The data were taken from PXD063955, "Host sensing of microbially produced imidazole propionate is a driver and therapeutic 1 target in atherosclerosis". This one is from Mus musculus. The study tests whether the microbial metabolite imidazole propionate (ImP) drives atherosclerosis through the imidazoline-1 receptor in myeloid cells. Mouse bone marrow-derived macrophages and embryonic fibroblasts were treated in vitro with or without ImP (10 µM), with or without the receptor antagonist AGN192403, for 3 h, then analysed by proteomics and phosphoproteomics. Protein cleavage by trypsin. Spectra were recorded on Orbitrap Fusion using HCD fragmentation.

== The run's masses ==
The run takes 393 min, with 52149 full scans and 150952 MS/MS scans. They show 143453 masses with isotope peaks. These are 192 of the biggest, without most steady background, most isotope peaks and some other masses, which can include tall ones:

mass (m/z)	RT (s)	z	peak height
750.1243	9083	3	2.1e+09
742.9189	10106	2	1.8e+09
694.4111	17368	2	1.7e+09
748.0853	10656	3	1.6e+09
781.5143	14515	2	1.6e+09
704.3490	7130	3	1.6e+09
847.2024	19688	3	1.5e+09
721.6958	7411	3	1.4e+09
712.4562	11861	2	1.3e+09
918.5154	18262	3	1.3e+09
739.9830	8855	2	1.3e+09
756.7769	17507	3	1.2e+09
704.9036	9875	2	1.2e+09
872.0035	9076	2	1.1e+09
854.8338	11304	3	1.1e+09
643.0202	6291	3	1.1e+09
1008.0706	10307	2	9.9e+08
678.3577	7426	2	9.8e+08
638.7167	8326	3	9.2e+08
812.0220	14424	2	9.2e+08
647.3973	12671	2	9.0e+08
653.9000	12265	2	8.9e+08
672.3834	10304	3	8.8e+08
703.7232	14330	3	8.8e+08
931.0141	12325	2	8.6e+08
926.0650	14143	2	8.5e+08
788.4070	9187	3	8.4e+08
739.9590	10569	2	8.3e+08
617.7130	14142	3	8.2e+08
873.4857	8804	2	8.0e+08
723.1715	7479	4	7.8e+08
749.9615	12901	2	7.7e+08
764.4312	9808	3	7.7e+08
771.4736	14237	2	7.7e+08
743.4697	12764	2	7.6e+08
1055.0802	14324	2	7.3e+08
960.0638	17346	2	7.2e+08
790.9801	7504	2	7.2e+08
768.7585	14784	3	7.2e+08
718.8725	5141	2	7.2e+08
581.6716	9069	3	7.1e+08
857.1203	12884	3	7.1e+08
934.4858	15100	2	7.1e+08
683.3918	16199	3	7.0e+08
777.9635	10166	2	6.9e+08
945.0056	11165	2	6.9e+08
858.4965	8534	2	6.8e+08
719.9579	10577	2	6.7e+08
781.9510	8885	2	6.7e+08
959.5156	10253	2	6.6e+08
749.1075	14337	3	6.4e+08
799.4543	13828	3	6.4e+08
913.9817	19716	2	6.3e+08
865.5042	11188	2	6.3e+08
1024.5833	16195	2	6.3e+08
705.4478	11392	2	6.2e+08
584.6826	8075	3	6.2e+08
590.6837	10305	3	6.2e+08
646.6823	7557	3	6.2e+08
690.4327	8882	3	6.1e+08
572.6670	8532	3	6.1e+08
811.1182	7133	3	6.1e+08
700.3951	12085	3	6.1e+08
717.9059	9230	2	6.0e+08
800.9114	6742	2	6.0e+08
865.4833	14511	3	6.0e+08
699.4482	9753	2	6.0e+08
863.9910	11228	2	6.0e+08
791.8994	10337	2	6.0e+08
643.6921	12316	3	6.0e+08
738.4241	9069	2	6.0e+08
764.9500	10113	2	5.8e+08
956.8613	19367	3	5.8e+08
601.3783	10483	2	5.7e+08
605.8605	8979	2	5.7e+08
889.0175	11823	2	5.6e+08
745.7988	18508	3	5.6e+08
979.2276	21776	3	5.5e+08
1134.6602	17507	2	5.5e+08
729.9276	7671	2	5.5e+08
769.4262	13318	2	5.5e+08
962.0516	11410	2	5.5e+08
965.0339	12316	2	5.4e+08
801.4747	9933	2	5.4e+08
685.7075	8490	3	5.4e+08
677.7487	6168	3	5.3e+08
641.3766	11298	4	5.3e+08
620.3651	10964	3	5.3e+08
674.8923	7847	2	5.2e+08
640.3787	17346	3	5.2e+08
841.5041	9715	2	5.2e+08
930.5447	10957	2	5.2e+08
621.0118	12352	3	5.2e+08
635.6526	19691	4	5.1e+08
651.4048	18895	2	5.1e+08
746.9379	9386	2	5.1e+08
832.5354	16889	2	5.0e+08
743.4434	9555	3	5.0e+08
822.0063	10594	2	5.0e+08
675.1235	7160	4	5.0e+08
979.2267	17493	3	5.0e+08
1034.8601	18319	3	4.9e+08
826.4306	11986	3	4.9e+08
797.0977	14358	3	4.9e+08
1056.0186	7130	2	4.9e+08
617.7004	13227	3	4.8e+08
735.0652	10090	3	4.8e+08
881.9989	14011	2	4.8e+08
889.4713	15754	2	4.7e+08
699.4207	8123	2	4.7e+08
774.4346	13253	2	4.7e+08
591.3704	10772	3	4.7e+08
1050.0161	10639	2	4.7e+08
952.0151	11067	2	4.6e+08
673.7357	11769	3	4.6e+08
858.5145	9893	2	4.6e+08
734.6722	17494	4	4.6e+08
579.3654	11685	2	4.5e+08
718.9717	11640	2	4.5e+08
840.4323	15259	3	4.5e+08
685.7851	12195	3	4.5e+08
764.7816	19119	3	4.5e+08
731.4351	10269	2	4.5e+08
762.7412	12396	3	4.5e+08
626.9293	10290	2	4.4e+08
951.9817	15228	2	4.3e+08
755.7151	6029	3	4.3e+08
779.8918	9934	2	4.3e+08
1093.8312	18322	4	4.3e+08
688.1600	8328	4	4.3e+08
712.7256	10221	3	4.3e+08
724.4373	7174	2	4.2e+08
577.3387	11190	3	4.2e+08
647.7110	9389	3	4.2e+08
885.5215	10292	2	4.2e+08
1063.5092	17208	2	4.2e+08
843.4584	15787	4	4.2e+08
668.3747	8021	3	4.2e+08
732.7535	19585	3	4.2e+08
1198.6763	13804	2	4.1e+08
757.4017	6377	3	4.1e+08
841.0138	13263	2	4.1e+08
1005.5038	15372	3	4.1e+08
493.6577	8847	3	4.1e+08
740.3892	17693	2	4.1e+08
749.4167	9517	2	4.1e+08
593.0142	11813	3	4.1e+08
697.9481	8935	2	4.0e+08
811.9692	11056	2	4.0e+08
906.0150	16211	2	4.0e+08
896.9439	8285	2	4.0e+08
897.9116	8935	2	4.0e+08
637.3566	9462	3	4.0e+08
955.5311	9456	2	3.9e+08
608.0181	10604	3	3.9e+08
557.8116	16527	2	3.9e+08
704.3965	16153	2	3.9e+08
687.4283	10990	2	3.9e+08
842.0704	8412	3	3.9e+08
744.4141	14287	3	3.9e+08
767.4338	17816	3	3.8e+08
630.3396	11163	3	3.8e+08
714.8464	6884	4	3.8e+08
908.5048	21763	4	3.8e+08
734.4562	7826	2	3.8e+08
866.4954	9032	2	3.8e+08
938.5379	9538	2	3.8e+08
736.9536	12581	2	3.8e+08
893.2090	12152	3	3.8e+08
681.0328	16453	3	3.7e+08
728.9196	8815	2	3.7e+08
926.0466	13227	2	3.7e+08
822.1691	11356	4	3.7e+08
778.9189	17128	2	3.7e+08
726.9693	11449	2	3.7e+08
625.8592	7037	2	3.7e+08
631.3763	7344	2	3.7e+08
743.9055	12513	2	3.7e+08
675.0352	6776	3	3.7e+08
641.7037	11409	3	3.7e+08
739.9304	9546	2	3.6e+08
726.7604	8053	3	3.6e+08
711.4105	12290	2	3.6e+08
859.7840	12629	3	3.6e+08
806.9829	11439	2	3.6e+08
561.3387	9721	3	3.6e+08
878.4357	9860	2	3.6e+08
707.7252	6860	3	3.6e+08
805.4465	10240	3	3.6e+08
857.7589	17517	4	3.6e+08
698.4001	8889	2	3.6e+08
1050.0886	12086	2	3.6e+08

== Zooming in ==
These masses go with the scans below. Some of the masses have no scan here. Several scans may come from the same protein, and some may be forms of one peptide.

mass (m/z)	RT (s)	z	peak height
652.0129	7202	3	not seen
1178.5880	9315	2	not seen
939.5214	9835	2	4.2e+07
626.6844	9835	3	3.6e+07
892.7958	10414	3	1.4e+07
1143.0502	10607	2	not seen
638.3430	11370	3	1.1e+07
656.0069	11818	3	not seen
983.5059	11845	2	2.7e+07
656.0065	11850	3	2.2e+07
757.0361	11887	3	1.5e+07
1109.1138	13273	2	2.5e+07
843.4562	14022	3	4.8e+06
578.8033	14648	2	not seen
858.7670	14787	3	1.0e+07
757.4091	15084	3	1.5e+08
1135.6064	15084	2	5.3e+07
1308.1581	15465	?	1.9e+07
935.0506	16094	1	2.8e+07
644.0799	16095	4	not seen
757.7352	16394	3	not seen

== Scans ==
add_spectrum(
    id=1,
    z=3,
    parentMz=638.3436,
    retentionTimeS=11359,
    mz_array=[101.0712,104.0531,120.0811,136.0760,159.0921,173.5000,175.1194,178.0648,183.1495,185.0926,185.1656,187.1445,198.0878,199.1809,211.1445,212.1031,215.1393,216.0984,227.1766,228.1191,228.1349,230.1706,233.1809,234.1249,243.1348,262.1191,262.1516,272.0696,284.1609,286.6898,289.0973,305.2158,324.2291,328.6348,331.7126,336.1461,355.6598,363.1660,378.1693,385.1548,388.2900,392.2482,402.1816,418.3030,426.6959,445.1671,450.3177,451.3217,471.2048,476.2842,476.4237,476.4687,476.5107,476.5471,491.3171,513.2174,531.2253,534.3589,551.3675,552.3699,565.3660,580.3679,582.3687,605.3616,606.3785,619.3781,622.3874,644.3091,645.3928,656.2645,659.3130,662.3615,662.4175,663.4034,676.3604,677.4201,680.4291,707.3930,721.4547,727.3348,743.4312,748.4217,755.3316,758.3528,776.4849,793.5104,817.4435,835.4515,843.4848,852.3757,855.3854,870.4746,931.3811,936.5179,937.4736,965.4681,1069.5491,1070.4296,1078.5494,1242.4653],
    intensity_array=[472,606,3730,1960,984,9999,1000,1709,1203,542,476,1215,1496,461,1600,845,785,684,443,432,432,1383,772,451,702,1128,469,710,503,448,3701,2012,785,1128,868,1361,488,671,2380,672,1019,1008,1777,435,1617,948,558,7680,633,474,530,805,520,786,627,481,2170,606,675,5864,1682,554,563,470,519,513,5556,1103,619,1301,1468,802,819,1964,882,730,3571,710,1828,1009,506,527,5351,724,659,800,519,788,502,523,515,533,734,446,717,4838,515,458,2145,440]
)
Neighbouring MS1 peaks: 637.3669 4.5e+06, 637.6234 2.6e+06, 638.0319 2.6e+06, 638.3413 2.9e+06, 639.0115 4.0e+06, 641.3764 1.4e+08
What it could be: {"C(cam)QLEINFNTLQTK(tmtpro)": "near certain, 99%"}
Peak assignments: 451.3217: y1; 552.3699: y2; 680.4291: y3; 793.5104: y4; 289.0973: b2; 402.1816: b3; 531.2253: b4; 644.3091: b5; 758.3528: b6; 534.3589: y2-H2O; 662.4175: y3-H2O; 663.4034: y3-NH3; 331.7126: y3-H2O++; 776.4849: y4-NH3; 272.0696: b2-NH3; 385.1548: b3-NH3; 513.2174: b4-H2O; 363.1660: FNT internal; 101.0712: Imm-Q; 120.0811: Imm-F; 305.2158: tag ion

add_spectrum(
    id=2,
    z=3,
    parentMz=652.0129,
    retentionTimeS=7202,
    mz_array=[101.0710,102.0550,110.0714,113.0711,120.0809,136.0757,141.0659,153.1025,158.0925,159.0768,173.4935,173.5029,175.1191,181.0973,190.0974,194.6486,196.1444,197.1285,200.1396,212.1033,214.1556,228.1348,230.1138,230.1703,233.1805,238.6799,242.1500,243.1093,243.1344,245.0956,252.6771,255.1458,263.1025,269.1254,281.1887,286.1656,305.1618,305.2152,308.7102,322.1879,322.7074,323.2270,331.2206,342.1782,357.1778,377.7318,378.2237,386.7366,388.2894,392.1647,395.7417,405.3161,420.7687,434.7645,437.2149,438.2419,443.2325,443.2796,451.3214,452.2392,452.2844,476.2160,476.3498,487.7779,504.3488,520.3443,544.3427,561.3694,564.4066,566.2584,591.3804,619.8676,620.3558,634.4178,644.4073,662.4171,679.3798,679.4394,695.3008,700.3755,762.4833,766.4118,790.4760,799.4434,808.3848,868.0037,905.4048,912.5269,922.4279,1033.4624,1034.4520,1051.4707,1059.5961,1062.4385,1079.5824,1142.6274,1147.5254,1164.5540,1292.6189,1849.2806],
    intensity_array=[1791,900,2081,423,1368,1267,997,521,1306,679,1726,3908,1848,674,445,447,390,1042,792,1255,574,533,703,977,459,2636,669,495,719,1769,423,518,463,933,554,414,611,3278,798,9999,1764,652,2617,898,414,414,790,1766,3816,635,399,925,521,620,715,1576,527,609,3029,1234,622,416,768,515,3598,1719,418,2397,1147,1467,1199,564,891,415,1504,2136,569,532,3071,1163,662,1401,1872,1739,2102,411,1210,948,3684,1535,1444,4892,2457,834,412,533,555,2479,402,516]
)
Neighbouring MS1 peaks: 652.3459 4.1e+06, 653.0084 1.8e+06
What it could be: {"K(tmtpro)AGTQIENIEEDFR": "likely, 70%", "(tmtpro)-KAGTQIENIEEDFR": "long shot, 25%"}
Too few site-determining ions to place the modification firmly.
Peak assignments for the leading candidate: 175.1191: y1; 322.1879: y2; 437.2149: y3; 566.2584: y4; 695.3008: y5; 808.3848: y6; 922.4279: y7; 1051.4707: y8; 1164.5540: y9; 1292.6189: y10; 504.3488: b2; 252.6771: b2++; 561.3694: b3; 281.1887: b3++; 662.4171: b4; 790.4760: b5; 395.7417: b5++; 452.2844: b6++; 158.0925: y1-NH3; 305.1618: y2-NH3; 905.4048: y7-NH3; 1033.4624: y8-H2O; 1034.4520: y8-NH3; 1147.5254: y9-NH3; 544.3427: b3-NH3; 644.4073: b4-H2O; 322.7074: b4-H2O++; 386.7366: b5-H2O++; 443.2796: b6-H2O++; 405.3161: a1; 476.3498: a2; 634.4178: a4; 762.4833: a5; 141.0659: GT-H2O internal; 159.0768: GT internal; 200.1396: NI-CO internal; 212.1033: TQ-H2O internal; 214.1556: QI-CO internal; 228.1348: NI internal; 230.1138: TQ internal; 242.1500: QI internal; 243.1344: IE internal; 263.1025: DF internal; 357.1778: IEN internal; 101.0710: Imm-Q; 102.0550: Imm-E; 120.0809: Imm-F; 305.2152: tag ion

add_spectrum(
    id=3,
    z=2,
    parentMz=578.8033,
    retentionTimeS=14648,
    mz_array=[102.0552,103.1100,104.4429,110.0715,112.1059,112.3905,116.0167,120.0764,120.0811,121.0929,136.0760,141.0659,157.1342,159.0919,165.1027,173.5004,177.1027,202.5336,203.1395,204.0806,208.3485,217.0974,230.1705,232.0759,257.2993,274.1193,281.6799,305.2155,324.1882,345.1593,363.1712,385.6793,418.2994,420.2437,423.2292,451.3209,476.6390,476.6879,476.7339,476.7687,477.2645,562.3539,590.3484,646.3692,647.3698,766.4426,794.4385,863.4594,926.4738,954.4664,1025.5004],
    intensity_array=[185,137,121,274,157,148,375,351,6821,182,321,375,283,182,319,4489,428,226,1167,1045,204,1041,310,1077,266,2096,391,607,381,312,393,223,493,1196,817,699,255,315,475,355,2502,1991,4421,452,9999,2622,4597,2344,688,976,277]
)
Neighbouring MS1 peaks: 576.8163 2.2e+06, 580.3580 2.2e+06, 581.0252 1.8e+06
What it could be: {"(tmtpro)-DGLGFC(cam)AL": "near certain, 99%"}
Peak assignments: 203.1395: y2; 363.1712: y3; 420.2437: b1; 477.2645: b2; 590.3484: b3; 647.3698: b4; 794.4385: b5; 954.4664: b6; 1025.5004: b7; 345.1593: y3-H2O; 562.3539: a3; 766.4426: a5; 926.4738: a6; 204.0806: C(cam)A-CO internal; 232.0759: C(cam)A internal; 120.0811: Imm-F; 305.2155: tag ion

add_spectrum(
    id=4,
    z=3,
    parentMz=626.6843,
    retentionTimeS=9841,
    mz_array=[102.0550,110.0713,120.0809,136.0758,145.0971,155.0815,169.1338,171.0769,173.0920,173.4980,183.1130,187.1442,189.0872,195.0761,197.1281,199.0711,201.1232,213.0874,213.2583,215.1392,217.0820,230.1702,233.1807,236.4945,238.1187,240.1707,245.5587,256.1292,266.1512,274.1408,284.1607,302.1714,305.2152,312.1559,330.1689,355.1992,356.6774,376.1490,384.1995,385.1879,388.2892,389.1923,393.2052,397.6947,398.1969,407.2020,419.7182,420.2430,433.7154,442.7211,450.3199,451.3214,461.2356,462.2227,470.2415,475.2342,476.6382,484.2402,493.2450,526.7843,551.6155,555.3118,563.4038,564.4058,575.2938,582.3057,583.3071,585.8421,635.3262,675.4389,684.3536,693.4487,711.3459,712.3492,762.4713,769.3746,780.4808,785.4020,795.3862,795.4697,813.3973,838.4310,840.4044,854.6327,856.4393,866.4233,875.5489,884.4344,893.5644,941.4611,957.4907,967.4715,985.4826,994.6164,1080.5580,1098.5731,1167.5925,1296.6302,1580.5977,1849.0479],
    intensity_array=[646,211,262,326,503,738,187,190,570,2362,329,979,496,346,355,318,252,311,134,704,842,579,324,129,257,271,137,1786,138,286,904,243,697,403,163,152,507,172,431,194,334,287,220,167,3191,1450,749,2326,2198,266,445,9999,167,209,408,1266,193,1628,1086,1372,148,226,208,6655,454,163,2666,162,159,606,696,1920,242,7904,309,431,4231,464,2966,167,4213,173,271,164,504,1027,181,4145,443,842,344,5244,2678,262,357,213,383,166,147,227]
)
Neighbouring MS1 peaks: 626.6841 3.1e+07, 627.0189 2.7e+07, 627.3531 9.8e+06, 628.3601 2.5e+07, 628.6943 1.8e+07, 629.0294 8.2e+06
What it could be: {"(tmtpro)-DYETATLSEIK(tmtpro)": "near certain, 99%"}
Peak assignments: 451.3214: y1; 564.4058: y2; 693.4487: y3; 780.4808: y4; 893.5644: y5; 994.6164: y6; 420.2430: b1; 583.3071: b2; 712.3492: b3; 813.3973: b4; 884.4344: b5; 985.4826: b6; 1098.5731: b7; 675.4389: y3-H2O; 762.4713: y4-H2O; 875.5489: y5-H2O; 795.3862: b4-H2O; 866.4233: b5-H2O; 967.4715: b6-H2O; 1080.5580: b7-H2O; 1167.5925: b8-H2O; 1296.6302: b9-H2O; 555.3118: a2; 684.3536: a3; 785.4020: a4; 856.4393: a5; 957.4907: a6; 145.0971: TA-CO internal; 155.0815: TA-H2O internal; 173.0920: TA internal; 183.1130: LS-H2O internal; 187.1442: TL-CO internal; 189.0872: SE-CO internal; 197.1281: TL-H2O internal; 199.0711: SE-H2O internal; 201.1232: LS internal; 215.1392: TL internal; 217.0820: SE internal; 256.1292: TAT-H2O internal; 274.1408: TAT internal; 284.1607: TLS-H2O internal; 302.1714: TLS internal; 312.1559: LSE-H2O internal; 330.1689: LSE internal; 102.0550: Imm-E; 136.0758: Imm-Y; 305.2152: tag ion

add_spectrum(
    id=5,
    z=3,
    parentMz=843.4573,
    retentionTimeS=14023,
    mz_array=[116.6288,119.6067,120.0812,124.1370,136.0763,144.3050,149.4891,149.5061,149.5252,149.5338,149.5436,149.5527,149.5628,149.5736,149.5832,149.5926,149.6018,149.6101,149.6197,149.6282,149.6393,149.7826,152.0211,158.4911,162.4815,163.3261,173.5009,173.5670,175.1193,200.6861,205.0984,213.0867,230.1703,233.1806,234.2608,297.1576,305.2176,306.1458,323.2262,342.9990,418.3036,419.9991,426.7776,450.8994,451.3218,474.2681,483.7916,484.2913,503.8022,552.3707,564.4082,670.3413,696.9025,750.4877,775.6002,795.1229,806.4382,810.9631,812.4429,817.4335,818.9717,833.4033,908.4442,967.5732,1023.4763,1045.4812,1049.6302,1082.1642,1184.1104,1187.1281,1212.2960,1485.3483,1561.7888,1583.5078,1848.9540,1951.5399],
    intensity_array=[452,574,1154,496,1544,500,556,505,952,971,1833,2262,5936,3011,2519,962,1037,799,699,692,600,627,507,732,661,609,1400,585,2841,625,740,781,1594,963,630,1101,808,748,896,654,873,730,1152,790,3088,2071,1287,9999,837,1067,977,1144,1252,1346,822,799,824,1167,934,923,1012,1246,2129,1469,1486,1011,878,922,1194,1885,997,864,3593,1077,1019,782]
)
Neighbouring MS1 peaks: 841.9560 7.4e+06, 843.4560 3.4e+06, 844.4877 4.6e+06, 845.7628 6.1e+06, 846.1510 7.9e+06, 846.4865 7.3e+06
What it could be: {"(tmtpro)-K(tmtpro)DDPLTNLN(deam)TAFDVAER": "very likely, 85%"}
Peak assignments: 175.1193: y1; 474.2681: y4; 908.4442: y8; 1023.4763: y9; 1561.7888: y14; 426.7776: b2++; 967.5732: b3; 484.2913: b3++; 696.9025: b7++; 810.9631: b9++; 120.0812: Imm-F; 305.2176: tag ion

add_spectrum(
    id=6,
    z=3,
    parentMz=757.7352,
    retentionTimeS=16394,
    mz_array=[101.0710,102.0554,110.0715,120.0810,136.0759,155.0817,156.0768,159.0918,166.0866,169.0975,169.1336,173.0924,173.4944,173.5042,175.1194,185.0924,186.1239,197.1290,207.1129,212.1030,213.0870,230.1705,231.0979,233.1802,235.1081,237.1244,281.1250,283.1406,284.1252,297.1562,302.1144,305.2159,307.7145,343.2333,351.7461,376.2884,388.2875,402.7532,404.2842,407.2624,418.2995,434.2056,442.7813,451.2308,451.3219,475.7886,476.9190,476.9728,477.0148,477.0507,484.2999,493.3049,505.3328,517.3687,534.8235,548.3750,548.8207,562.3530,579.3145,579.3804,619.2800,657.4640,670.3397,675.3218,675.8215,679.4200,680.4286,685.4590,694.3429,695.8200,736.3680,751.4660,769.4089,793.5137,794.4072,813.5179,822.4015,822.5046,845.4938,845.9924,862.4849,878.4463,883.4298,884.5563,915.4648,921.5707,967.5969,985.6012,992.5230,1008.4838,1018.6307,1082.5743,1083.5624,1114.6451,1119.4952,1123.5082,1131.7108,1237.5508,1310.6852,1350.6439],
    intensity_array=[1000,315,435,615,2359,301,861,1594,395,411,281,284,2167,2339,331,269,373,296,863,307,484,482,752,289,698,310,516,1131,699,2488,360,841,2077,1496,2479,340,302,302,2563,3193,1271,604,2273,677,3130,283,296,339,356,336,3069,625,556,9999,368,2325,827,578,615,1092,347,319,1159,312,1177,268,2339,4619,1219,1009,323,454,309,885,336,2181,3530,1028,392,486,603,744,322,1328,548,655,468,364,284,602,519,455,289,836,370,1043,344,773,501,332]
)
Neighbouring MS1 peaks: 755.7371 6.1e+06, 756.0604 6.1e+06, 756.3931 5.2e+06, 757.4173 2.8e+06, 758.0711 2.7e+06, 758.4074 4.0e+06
What it could be: {"(tmtpro)-IC(cam)DQ(deam)WDNLGALTQK(tmtpro)": "long shot, 30%"}
Peak assignments: 451.3219: y1; 579.3804: y2; 680.4286: y3; 793.5137: y4; 921.5707: y6; 418.2995: b1; 822.4015: b4; 1008.4838: b5; 1123.5082: b6; 1237.5508: b7; 1350.6439: b8; 562.3530: y2-NH3; 794.4072: a4; 101.0710: Imm-Q; 159.0918: Imm-W; 305.2159: tag ion

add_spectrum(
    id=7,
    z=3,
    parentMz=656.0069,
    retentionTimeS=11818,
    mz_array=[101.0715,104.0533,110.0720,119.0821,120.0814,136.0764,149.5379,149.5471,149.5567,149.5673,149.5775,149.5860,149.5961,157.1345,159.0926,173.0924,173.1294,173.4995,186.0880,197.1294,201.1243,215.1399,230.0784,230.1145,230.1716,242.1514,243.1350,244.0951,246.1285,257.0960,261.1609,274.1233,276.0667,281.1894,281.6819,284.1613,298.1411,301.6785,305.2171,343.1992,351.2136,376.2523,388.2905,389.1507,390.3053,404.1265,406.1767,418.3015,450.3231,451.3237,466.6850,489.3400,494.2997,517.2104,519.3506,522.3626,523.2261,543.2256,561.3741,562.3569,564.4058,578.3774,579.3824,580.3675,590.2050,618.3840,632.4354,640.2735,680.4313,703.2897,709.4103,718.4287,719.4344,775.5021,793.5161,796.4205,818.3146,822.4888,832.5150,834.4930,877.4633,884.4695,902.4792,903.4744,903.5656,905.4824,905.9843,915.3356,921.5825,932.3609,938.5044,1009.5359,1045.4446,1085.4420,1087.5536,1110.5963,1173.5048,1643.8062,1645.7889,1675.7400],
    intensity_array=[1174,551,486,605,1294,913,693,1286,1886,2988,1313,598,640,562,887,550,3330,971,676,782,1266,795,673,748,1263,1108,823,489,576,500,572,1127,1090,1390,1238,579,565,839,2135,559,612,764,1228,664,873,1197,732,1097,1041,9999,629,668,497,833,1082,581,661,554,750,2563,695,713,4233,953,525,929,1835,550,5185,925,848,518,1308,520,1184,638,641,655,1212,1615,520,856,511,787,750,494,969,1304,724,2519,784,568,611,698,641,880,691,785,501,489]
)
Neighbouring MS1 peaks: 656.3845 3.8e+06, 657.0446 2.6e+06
What it could be: {"IC(cam)DQWDNLGALTQK(tmtpro)": "near certain, 99%"}
Peak assignments: 451.3237: y1; 579.3824: y2; 680.4313: y3; 793.5161: y4; 274.1233: b2; 389.1507: b3; 517.2104: b4; 703.2897: b5; 818.3146: b6; 932.3609: b7; 1045.4446: b8; 1173.5048: b10; 561.3741: y2-H2O; 562.3569: y2-NH3; 281.6819: y2-NH3++; 775.5021: y4-H2O; 903.5656: y6-H2O; 915.3356: b7-NH3; 1085.4420: b9-NH3; 246.1285: a2; 242.1514: LGA internal; 343.1992: LTQ internal; 404.1265: C(cam)DQ internal; 590.2050: C(cam)DQW internal; 101.0715: Imm-Q; 159.0926: Imm-W; 305.2171: tag ion

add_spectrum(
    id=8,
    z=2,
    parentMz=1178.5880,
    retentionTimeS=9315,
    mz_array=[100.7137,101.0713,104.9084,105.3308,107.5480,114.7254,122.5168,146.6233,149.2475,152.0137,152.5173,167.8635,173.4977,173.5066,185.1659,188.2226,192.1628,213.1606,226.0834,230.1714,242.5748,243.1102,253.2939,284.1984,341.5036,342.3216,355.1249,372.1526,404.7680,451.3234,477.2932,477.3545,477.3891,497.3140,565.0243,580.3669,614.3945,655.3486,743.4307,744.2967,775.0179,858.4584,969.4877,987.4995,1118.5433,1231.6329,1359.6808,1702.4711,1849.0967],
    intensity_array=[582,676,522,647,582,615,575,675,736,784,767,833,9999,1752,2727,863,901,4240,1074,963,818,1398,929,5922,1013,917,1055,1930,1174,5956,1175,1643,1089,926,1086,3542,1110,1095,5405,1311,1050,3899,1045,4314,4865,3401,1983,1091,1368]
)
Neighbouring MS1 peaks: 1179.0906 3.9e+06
What it could be: {"VLAVNQENEQLMEDYEK(tmtpro)": "near certain, 99%"}
Peak assignments: 451.3234: y1; 580.3669: y2; 743.4307: y3; 858.4584: y4; 987.4995: y5; 1118.5433: y6; 1231.6329: y7; 1359.6808: y8; 213.1606: b2; 284.1984: b3; 497.3140: b5; 969.4877: y5-H2O; 185.1659: a2; 243.1102: NQ internal; 372.1526: NQE internal; 101.0713: Imm-Q

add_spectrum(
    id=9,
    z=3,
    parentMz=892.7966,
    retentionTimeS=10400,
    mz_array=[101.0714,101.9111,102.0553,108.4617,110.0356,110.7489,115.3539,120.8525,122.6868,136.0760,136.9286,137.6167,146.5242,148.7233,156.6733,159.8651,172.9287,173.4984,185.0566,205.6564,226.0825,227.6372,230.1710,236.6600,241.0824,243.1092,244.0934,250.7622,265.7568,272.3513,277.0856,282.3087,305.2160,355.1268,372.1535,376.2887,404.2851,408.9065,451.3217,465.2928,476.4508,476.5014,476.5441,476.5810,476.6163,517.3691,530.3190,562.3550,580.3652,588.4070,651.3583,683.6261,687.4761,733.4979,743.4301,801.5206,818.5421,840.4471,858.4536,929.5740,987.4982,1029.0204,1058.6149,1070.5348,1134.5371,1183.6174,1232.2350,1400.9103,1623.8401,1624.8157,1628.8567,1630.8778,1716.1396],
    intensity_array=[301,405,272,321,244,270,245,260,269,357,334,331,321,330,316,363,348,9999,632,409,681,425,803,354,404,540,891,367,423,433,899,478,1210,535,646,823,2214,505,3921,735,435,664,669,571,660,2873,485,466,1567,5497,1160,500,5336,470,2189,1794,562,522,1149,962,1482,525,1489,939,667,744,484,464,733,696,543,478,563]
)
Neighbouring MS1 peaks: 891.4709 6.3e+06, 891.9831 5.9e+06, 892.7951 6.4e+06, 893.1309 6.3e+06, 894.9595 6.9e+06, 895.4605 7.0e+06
Compared with scan 8, this peptide measures about 320.21 Da heavier. Recurring here: that scan's y1, y2, y3, y4 and y5.
What it could be: {"(tmtpro)-VLAVNQENEQLM(ox)EDYEK(tmtpro)": "near certain, 99%"}
Peak assignments: 451.3217: y1; 580.3652: y2; 743.4301: y3; 858.4536: y4; 987.4982: y5; 1134.5371: y6; 404.2851: b1; 517.3691: b2; 588.4070: b3; 687.4761: b4; 801.5206: b5; 929.5740: b6; 1058.6149: b7; 562.3550: y2-H2O; 840.4471: y4-H2O; 1070.5348: y6-CH4SO; 1183.6174: y7-CH4SO; 376.2887: a1; 226.0825: EN-H2O internal; 243.1092: NQ internal; 244.0934: EN internal; 277.0856: M(ox)E internal; 372.1535: NQE internal; 101.0714: Imm-Q; 102.0553: Imm-E; 136.0760: Imm-Y; 305.2160: tag ion

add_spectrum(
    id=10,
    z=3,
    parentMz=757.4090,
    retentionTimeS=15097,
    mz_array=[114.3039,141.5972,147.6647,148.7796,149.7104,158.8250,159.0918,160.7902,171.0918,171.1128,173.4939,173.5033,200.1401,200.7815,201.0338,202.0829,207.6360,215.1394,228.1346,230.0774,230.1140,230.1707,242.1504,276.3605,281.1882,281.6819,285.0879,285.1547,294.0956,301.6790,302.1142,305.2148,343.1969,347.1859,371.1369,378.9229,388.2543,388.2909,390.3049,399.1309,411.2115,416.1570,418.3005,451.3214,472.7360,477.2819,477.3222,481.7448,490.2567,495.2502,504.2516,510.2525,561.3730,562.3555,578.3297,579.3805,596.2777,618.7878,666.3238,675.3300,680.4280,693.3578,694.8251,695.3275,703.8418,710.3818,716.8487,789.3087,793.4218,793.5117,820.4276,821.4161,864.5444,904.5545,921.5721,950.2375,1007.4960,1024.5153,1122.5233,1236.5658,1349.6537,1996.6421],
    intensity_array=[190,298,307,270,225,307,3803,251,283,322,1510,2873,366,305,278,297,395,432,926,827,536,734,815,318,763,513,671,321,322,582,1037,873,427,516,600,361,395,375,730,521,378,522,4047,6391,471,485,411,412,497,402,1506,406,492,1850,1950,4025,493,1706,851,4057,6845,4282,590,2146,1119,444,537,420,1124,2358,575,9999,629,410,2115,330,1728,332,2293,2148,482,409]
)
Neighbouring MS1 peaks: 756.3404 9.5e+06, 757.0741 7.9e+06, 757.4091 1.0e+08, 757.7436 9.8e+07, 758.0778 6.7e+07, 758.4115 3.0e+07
Compared with scan 7, the neutral mass is about 304.21 Da heavier. Shared peaks include that scan's y1, y2, y3 and y4. Moved by the same mass: that scan's b2 to 578.3297, b3 to 693.3578, b4 to 821.4161, b5 to 1007.4960, b6 to 1122.5233.
What it could be: {"(tmtpro)-IC(cam)DQWDNLGALTQK(tmtpro)": "near certain, 99%"}
Peak assignments: 451.3214: y1; 579.3805: y2; 680.4280: y3; 793.5117: y4; 864.5444: y5; 921.5721: y6; 418.3005: b1; 578.3297: b2; 693.3578: b3; 821.4161: b4; 1007.4960: b5; 1122.5233: b6; 1236.5658: b7; 1349.6537: b8; 561.3730: y2-H2O; 562.3555: y2-NH3; 281.6819: y2-NH3++; 388.2543: y4-H2O++; 390.3049: a1; 793.4218: a4; 171.1128: LG internal; 200.1401: NL-CO internal; 202.0829: DN-CO internal; 215.1394: LT internal; 228.1346: NL internal; 230.0774: DN internal; 230.1140: TQ internal; 242.1504: LGA internal; 285.1547: NLG internal; 302.1142: WD internal; 343.1969: LTQ internal; 416.1570: WDN internal; 159.0918: Imm-W; 305.2148: tag ion

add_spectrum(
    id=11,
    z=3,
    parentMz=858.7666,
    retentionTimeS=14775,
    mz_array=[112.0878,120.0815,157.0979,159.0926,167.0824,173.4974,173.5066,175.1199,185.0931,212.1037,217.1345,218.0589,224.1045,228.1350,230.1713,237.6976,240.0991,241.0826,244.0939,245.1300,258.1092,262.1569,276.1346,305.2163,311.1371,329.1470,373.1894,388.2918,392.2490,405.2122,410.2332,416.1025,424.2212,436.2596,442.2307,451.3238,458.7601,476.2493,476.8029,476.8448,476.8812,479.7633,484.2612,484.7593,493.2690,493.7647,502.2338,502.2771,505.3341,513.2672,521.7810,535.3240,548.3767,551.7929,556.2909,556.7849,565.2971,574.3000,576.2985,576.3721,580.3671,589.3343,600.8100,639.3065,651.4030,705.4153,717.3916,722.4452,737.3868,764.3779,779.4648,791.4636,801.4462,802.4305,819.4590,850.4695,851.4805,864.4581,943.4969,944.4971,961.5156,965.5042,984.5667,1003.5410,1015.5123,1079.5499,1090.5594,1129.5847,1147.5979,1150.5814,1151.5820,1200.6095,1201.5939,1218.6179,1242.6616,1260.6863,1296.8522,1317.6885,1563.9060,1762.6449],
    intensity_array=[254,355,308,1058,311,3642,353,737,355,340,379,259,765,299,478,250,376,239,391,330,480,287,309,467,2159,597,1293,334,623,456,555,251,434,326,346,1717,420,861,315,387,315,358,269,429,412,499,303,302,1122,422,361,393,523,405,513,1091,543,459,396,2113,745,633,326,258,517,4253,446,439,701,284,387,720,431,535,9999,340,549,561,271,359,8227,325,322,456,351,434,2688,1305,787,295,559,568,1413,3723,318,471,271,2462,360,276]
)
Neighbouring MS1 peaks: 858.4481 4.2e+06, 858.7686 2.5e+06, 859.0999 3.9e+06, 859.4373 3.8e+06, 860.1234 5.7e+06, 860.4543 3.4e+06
What it could be: {"(tmtpro)-MVSDIN(deam)NAWGC(cam)LEQAEK(tmtpro)": "likely, 80%", "(tmtpro)-MVSDINN(deam)AWGC(cam)LEQAEK(tmtpro)": "long shot, 5%"}
Too few site-determining ions to place the modification firmly.
Peak assignments for the leading candidate: 451.3238: y1; 580.3671: y2; 651.4030: y3; 779.4648: y4; 436.2596: b1; 535.3240: b2; 737.3868: b4; 850.4695: b5; 965.5042: b6; 1079.5499: b7; 1150.5814: b8; 159.0926: Imm-W; 305.2163: tag ion

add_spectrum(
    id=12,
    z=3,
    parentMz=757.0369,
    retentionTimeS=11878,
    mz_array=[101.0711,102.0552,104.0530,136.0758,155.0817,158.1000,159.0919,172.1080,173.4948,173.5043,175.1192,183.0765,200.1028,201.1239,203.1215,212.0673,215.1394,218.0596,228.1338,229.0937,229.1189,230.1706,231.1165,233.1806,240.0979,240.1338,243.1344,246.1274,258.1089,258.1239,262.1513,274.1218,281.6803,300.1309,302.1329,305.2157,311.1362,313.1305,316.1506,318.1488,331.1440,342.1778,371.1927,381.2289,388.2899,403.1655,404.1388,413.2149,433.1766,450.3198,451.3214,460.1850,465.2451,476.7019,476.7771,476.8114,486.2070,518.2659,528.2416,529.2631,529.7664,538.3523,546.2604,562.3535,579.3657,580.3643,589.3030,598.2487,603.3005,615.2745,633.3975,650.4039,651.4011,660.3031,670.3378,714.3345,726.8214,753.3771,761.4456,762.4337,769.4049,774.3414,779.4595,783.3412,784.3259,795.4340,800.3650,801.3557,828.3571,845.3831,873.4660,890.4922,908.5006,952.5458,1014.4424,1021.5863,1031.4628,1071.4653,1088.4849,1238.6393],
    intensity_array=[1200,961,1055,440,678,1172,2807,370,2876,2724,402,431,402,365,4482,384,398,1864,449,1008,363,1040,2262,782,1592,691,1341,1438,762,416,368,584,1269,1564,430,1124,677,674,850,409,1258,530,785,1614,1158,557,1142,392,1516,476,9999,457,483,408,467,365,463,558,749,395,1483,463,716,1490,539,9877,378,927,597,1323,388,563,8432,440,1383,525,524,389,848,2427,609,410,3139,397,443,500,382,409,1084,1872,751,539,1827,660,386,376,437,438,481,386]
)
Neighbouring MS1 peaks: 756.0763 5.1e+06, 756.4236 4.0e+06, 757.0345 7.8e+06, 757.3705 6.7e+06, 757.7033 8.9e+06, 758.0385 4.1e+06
What it could be: {"MVSDINNAWGC(cam)LEQAEK(tmtpro)": "near certain, 99%"}
Peak assignments: 451.3214: y1; 580.3643: y2; 651.4011: y3; 779.4595: y4; 908.5006: y5; 1021.5863: y6; 1238.6393: y8; 231.1165: b2; 318.1488: b3; 433.1766: b4; 546.2604: b5; 660.3031: b6; 774.3414: b7; 845.3831: b8; 1031.4628: b9; 1088.4849: b10; 562.3535: y2-H2O; 281.6803: y2-H2O++; 761.4456: y4-H2O; 762.4337: y4-NH3; 381.2289: y4-H2O++; 890.4922: y5-H2O; 828.3571: b8-NH3; 1014.4424: b9-NH3; 1071.4653: b10-NH3; 203.1215: a2; 518.2659: a5; 172.1080: QA-CO internal; 200.1028: QA internal; 201.1239: DI-CO internal; 215.1394: LE-CO internal; 218.0596: GC(cam) internal; 228.1338: IN internal; 229.0937: NN internal; 229.1189: DI internal; 240.0979: EQ-H2O internal; 243.1344: LE internal; 246.1274: C(cam)L-CO internal; 258.1089: EQ internal; 258.1239: AW internal; 274.1218: C(cam)L internal; 300.1309: NNA internal; 302.1329: VSD internal; 316.1506: SDI internal; 331.1440: GC(cam)L internal; 342.1778: INN internal; 371.1927: LEQ internal; 403.1655: C(cam)LE internal; 404.1388: WGC(cam) internal; 413.2149: INNA internal; 460.1850: GC(cam)LE internal; 486.2070: NNAW internal; 101.0711: Imm-Q; 102.0552: Imm-E; 104.0530: Imm-M; 159.0919: Imm-W; 305.2157: tag ion

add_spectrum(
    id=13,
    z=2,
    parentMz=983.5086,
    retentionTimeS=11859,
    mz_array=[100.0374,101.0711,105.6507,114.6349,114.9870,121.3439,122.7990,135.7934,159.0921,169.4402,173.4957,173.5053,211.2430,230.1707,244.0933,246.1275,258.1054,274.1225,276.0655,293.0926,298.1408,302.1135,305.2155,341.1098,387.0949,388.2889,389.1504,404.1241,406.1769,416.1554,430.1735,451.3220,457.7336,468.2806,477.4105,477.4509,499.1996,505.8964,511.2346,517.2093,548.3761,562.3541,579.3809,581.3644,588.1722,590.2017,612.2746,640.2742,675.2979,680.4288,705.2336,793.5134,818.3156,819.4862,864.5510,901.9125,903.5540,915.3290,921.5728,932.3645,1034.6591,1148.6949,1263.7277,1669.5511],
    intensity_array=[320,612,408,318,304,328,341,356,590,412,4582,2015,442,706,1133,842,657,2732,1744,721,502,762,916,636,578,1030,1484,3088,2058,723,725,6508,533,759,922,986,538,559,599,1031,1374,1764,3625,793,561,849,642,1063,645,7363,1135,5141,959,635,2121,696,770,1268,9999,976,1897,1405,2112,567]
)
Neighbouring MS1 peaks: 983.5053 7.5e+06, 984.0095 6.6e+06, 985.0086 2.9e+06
Same neutral mass as scan 7, at another charge. The peaks in common include scan 7's b3, b4, b6, b7, y1, y2, y3 and y4.
What it could be: {"IC(cam)DQWDNLGALTQK(tmtpro)": "near certain, 99%"}
Peak assignments: 451.3220: y1; 579.3809: y2; 680.4288: y3; 793.5134: y4; 864.5510: y5; 921.5728: y6; 1034.6591: y7; 1148.6949: y8; 1263.7277: y9; 274.1225: b2; 389.1504: b3; 517.2093: b4; 818.3156: b6; 932.3645: b7; 562.3541: y2-NH3; 903.5540: y6-H2O; 499.1996: b4-H2O; 915.3290: b7-NH3; 246.1275: a2; 244.0933: DQ internal; 276.0655: C(cam)D internal; 302.1135: WD internal; 404.1241: C(cam)DQ internal; 416.1554: WDN internal; 430.1735: DQW internal; 590.2017: C(cam)DQW internal; 101.0711: Imm-Q; 159.0921: Imm-W; 305.2155: tag ion

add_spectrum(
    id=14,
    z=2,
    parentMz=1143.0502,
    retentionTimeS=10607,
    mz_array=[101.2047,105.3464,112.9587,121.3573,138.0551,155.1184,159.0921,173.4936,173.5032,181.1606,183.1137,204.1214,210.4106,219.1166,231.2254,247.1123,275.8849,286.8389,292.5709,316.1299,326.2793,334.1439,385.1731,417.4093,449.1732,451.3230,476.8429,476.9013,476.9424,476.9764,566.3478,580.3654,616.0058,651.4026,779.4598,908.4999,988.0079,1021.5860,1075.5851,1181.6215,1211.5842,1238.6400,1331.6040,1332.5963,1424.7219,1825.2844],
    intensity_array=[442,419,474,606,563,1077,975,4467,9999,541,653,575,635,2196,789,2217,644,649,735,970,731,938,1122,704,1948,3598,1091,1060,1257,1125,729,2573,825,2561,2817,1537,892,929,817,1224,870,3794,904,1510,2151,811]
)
Against scan 12, this peptide measures about 16.00 Da heavier. The peaks in common include that scan's y1, y2, y3, y4, y5, y6 and y8. Moved by the same mass: scan 12's b2 to 247.1123, b3 to 334.1439, b4 to 449.1732.
What it could be: {"M(ox)VSDINNAWGC(cam)LEQAEK(tmtpro)": "near certain, 99%"}
Peak assignments: 451.3230: y1; 580.3654: y2; 651.4026: y3; 779.4598: y4; 908.4999: y5; 1021.5860: y6; 1181.6215: y7; 1238.6400: y8; 1424.7219: y9; 247.1123: b2; 334.1439: b3; 449.1732: b4; 183.1137: b2-CH4SO; 316.1299: b3-H2O; 385.1731: b4-CH4SO; 219.1166: a2; 159.0921: Imm-W

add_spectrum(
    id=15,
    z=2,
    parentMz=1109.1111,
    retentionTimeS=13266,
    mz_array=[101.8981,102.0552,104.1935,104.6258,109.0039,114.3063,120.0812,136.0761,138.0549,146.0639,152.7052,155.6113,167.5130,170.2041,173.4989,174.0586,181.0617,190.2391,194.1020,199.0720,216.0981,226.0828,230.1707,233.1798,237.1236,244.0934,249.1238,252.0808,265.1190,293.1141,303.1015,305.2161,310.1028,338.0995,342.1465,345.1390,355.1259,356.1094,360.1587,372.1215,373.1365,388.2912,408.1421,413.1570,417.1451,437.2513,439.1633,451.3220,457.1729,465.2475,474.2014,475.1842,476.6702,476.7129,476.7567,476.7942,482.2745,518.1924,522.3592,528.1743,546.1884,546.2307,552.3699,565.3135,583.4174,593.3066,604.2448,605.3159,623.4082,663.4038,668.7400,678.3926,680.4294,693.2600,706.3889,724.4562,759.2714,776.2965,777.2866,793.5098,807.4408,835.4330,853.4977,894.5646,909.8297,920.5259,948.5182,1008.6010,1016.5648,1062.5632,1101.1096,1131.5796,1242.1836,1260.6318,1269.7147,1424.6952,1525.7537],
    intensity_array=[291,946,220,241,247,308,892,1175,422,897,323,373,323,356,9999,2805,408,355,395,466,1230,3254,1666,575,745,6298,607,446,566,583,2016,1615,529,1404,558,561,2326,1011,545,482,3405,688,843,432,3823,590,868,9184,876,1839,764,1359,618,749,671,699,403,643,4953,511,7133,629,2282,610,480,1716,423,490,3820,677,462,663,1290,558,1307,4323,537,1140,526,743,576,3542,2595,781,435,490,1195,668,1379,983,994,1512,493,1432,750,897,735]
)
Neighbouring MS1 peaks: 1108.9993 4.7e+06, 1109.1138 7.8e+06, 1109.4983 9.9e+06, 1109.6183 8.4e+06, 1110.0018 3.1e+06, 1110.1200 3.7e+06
Relative to scan 1, the neutral mass is about 304.20 Da heavier. The peaks in common include that scan's y1, y2, y3 and y4. Moved by the same mass: that scan's b2 to 593.3066, b3 to 706.3889, b4 to 835.4330, b5 to 948.5182, b6 to 1062.5632.
What it could be: {"(tmtpro)-C(cam)QLEINFNTLQTK(tmtpro)": "near certain, 99%"}
Peak assignments: 451.3220: y1; 552.3699: y2; 680.4294: y3; 793.5098: y4; 894.5646: y5; 1008.6010: y6; 1269.7147: y8; 465.2475: b1; 593.3066: b2; 706.3889: b3; 835.4330: b4; 948.5182: b5; 1062.5632: b6; 663.4038: y3-NH3; 437.2513: a1; 565.3135: a2; 678.3926: a3; 807.4408: a4; 920.5259: a5; 102.0552: Imm-E; 120.0812: Imm-F; 305.2161: tag ion

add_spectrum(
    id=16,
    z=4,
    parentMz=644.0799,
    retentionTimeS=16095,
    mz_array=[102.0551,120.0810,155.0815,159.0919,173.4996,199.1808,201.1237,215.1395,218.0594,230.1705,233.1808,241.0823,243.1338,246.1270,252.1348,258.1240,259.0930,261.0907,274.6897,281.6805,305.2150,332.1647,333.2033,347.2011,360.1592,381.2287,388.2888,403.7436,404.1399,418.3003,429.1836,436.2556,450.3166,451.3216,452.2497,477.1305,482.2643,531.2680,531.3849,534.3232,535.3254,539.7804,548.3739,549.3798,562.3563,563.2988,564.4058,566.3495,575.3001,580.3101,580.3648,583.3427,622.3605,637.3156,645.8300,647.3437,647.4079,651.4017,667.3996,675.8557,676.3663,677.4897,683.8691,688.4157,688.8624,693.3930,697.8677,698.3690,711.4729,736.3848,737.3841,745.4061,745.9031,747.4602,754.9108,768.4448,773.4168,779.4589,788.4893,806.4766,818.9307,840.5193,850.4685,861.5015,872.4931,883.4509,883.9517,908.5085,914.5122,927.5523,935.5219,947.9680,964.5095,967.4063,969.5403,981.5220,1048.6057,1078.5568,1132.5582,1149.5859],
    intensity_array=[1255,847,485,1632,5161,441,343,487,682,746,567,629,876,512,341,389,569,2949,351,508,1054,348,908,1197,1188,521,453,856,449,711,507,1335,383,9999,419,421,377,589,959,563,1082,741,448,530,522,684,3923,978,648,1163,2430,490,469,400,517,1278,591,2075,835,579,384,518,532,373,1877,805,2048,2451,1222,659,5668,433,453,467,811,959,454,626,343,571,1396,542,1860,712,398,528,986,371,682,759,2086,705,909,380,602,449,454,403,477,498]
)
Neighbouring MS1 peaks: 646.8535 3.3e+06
Relative to scan 12, the neutral mass is about 304.20 Da heavier. Recurring here: scan 12's y1, y2, y3, y4 and y5. Moved by the same mass: scan 12's b2 to 535.3254, b3 to 622.3605, b4 to 737.3841, b5 to 850.4685, b6 to 964.5095.
What it could be: {"(tmtpro)-MVSDINNAWGC(cam)LEQAEK(tmtpro)": "near certain, 99%"}
Peak assignments: 451.3216: y1; 580.3648: y2; 651.4017: y3; 779.4589: y4; 908.5085: y5; 436.2556: b1; 535.3254: b2; 622.3605: b3; 737.3841: b4; 850.4685: b5; 964.5095: b6; 1078.5568: b7; 1149.5859: b8; 562.3563: y2-H2O; 281.6805: y2-H2O++; 381.2287: y4-H2O++; 1132.5582: b8-NH3; 404.1399: WGC(cam) internal; 102.0551: Imm-E; 159.0919: Imm-W; 305.2150: tag ion

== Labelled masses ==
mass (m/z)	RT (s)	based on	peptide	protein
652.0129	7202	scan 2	K(tmtpro)AGTQIENIEEDFR (site uncertain)	Actn1 (or a close relative)
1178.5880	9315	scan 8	VLAVNQENEQLMEDYEK(tmtpro)	Actn1
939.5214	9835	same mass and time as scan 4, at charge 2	(tmtpro)-DYETATLSEIK(tmtpro)	Actn1
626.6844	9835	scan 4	(tmtpro)-DYETATLSEIK(tmtpro)	Actn1
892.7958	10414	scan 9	(tmtpro)-VLAVNQENEQLM(ox)EDYEK(tmtpro)	Actn1
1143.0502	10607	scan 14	M(ox)VSDINNAWGC(cam)LEQAEK(tmtpro)	Actn1
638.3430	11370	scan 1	C(cam)QLEINFNTLQTK(tmtpro)	Actn1 (or a close relative)
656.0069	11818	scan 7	IC(cam)DQWDNLGALTQK(tmtpro)	Actn1
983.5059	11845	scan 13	IC(cam)DQWDNLGALTQK(tmtpro)	Actn1
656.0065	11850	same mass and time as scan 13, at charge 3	IC(cam)DQWDNLGALTQK(tmtpro)	Actn1
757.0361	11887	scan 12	MVSDINNAWGC(cam)LEQAEK(tmtpro)	Actn1
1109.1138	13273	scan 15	(tmtpro)-C(cam)QLEINFNTLQTK(tmtpro)	Actn1 (or a close relative)
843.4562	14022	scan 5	(tmtpro)-K(tmtpro)DDPLTNLN(deam)TAFDVAER	Actn1
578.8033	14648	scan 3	(tmtpro)-DGLGFC(cam)AL	Actn1
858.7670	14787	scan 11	(tmtpro)-MVSDIN(deam)NAWGC(cam)LEQAEK(tmtpro) (site uncertain)	Actn1
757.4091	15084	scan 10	(tmtpro)-IC(cam)DQWDNLGALTQK(tmtpro)	Actn1
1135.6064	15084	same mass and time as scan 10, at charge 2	(tmtpro)-IC(cam)DQWDNLGALTQK(tmtpro)	Actn1
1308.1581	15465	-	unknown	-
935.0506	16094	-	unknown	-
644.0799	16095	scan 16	(tmtpro)-MVSDINNAWGC(cam)LEQAEK(tmtpro)	Actn1
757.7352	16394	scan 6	(tmtpro)-IC(cam)DQ(deam)WDNLGALTQK(tmtpro) (only a guess)	Actn1, if the peptide is right

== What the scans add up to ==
- Scans 1, 2, 3, 4, 5, 7, 8, 9, 10, 11, 12, 13, 14, 15 and 16: 8 peptides of Alpha-actinin-1 (Actn1, Q7TPR4). These scans cover residues 47-60, 175-182, 198-214, 265-281, 332-344, 360-376, 421-431 and 479-492 of its 892 residues. 2 of the peptides could also come from a close relative. Scan 6 may belong here too.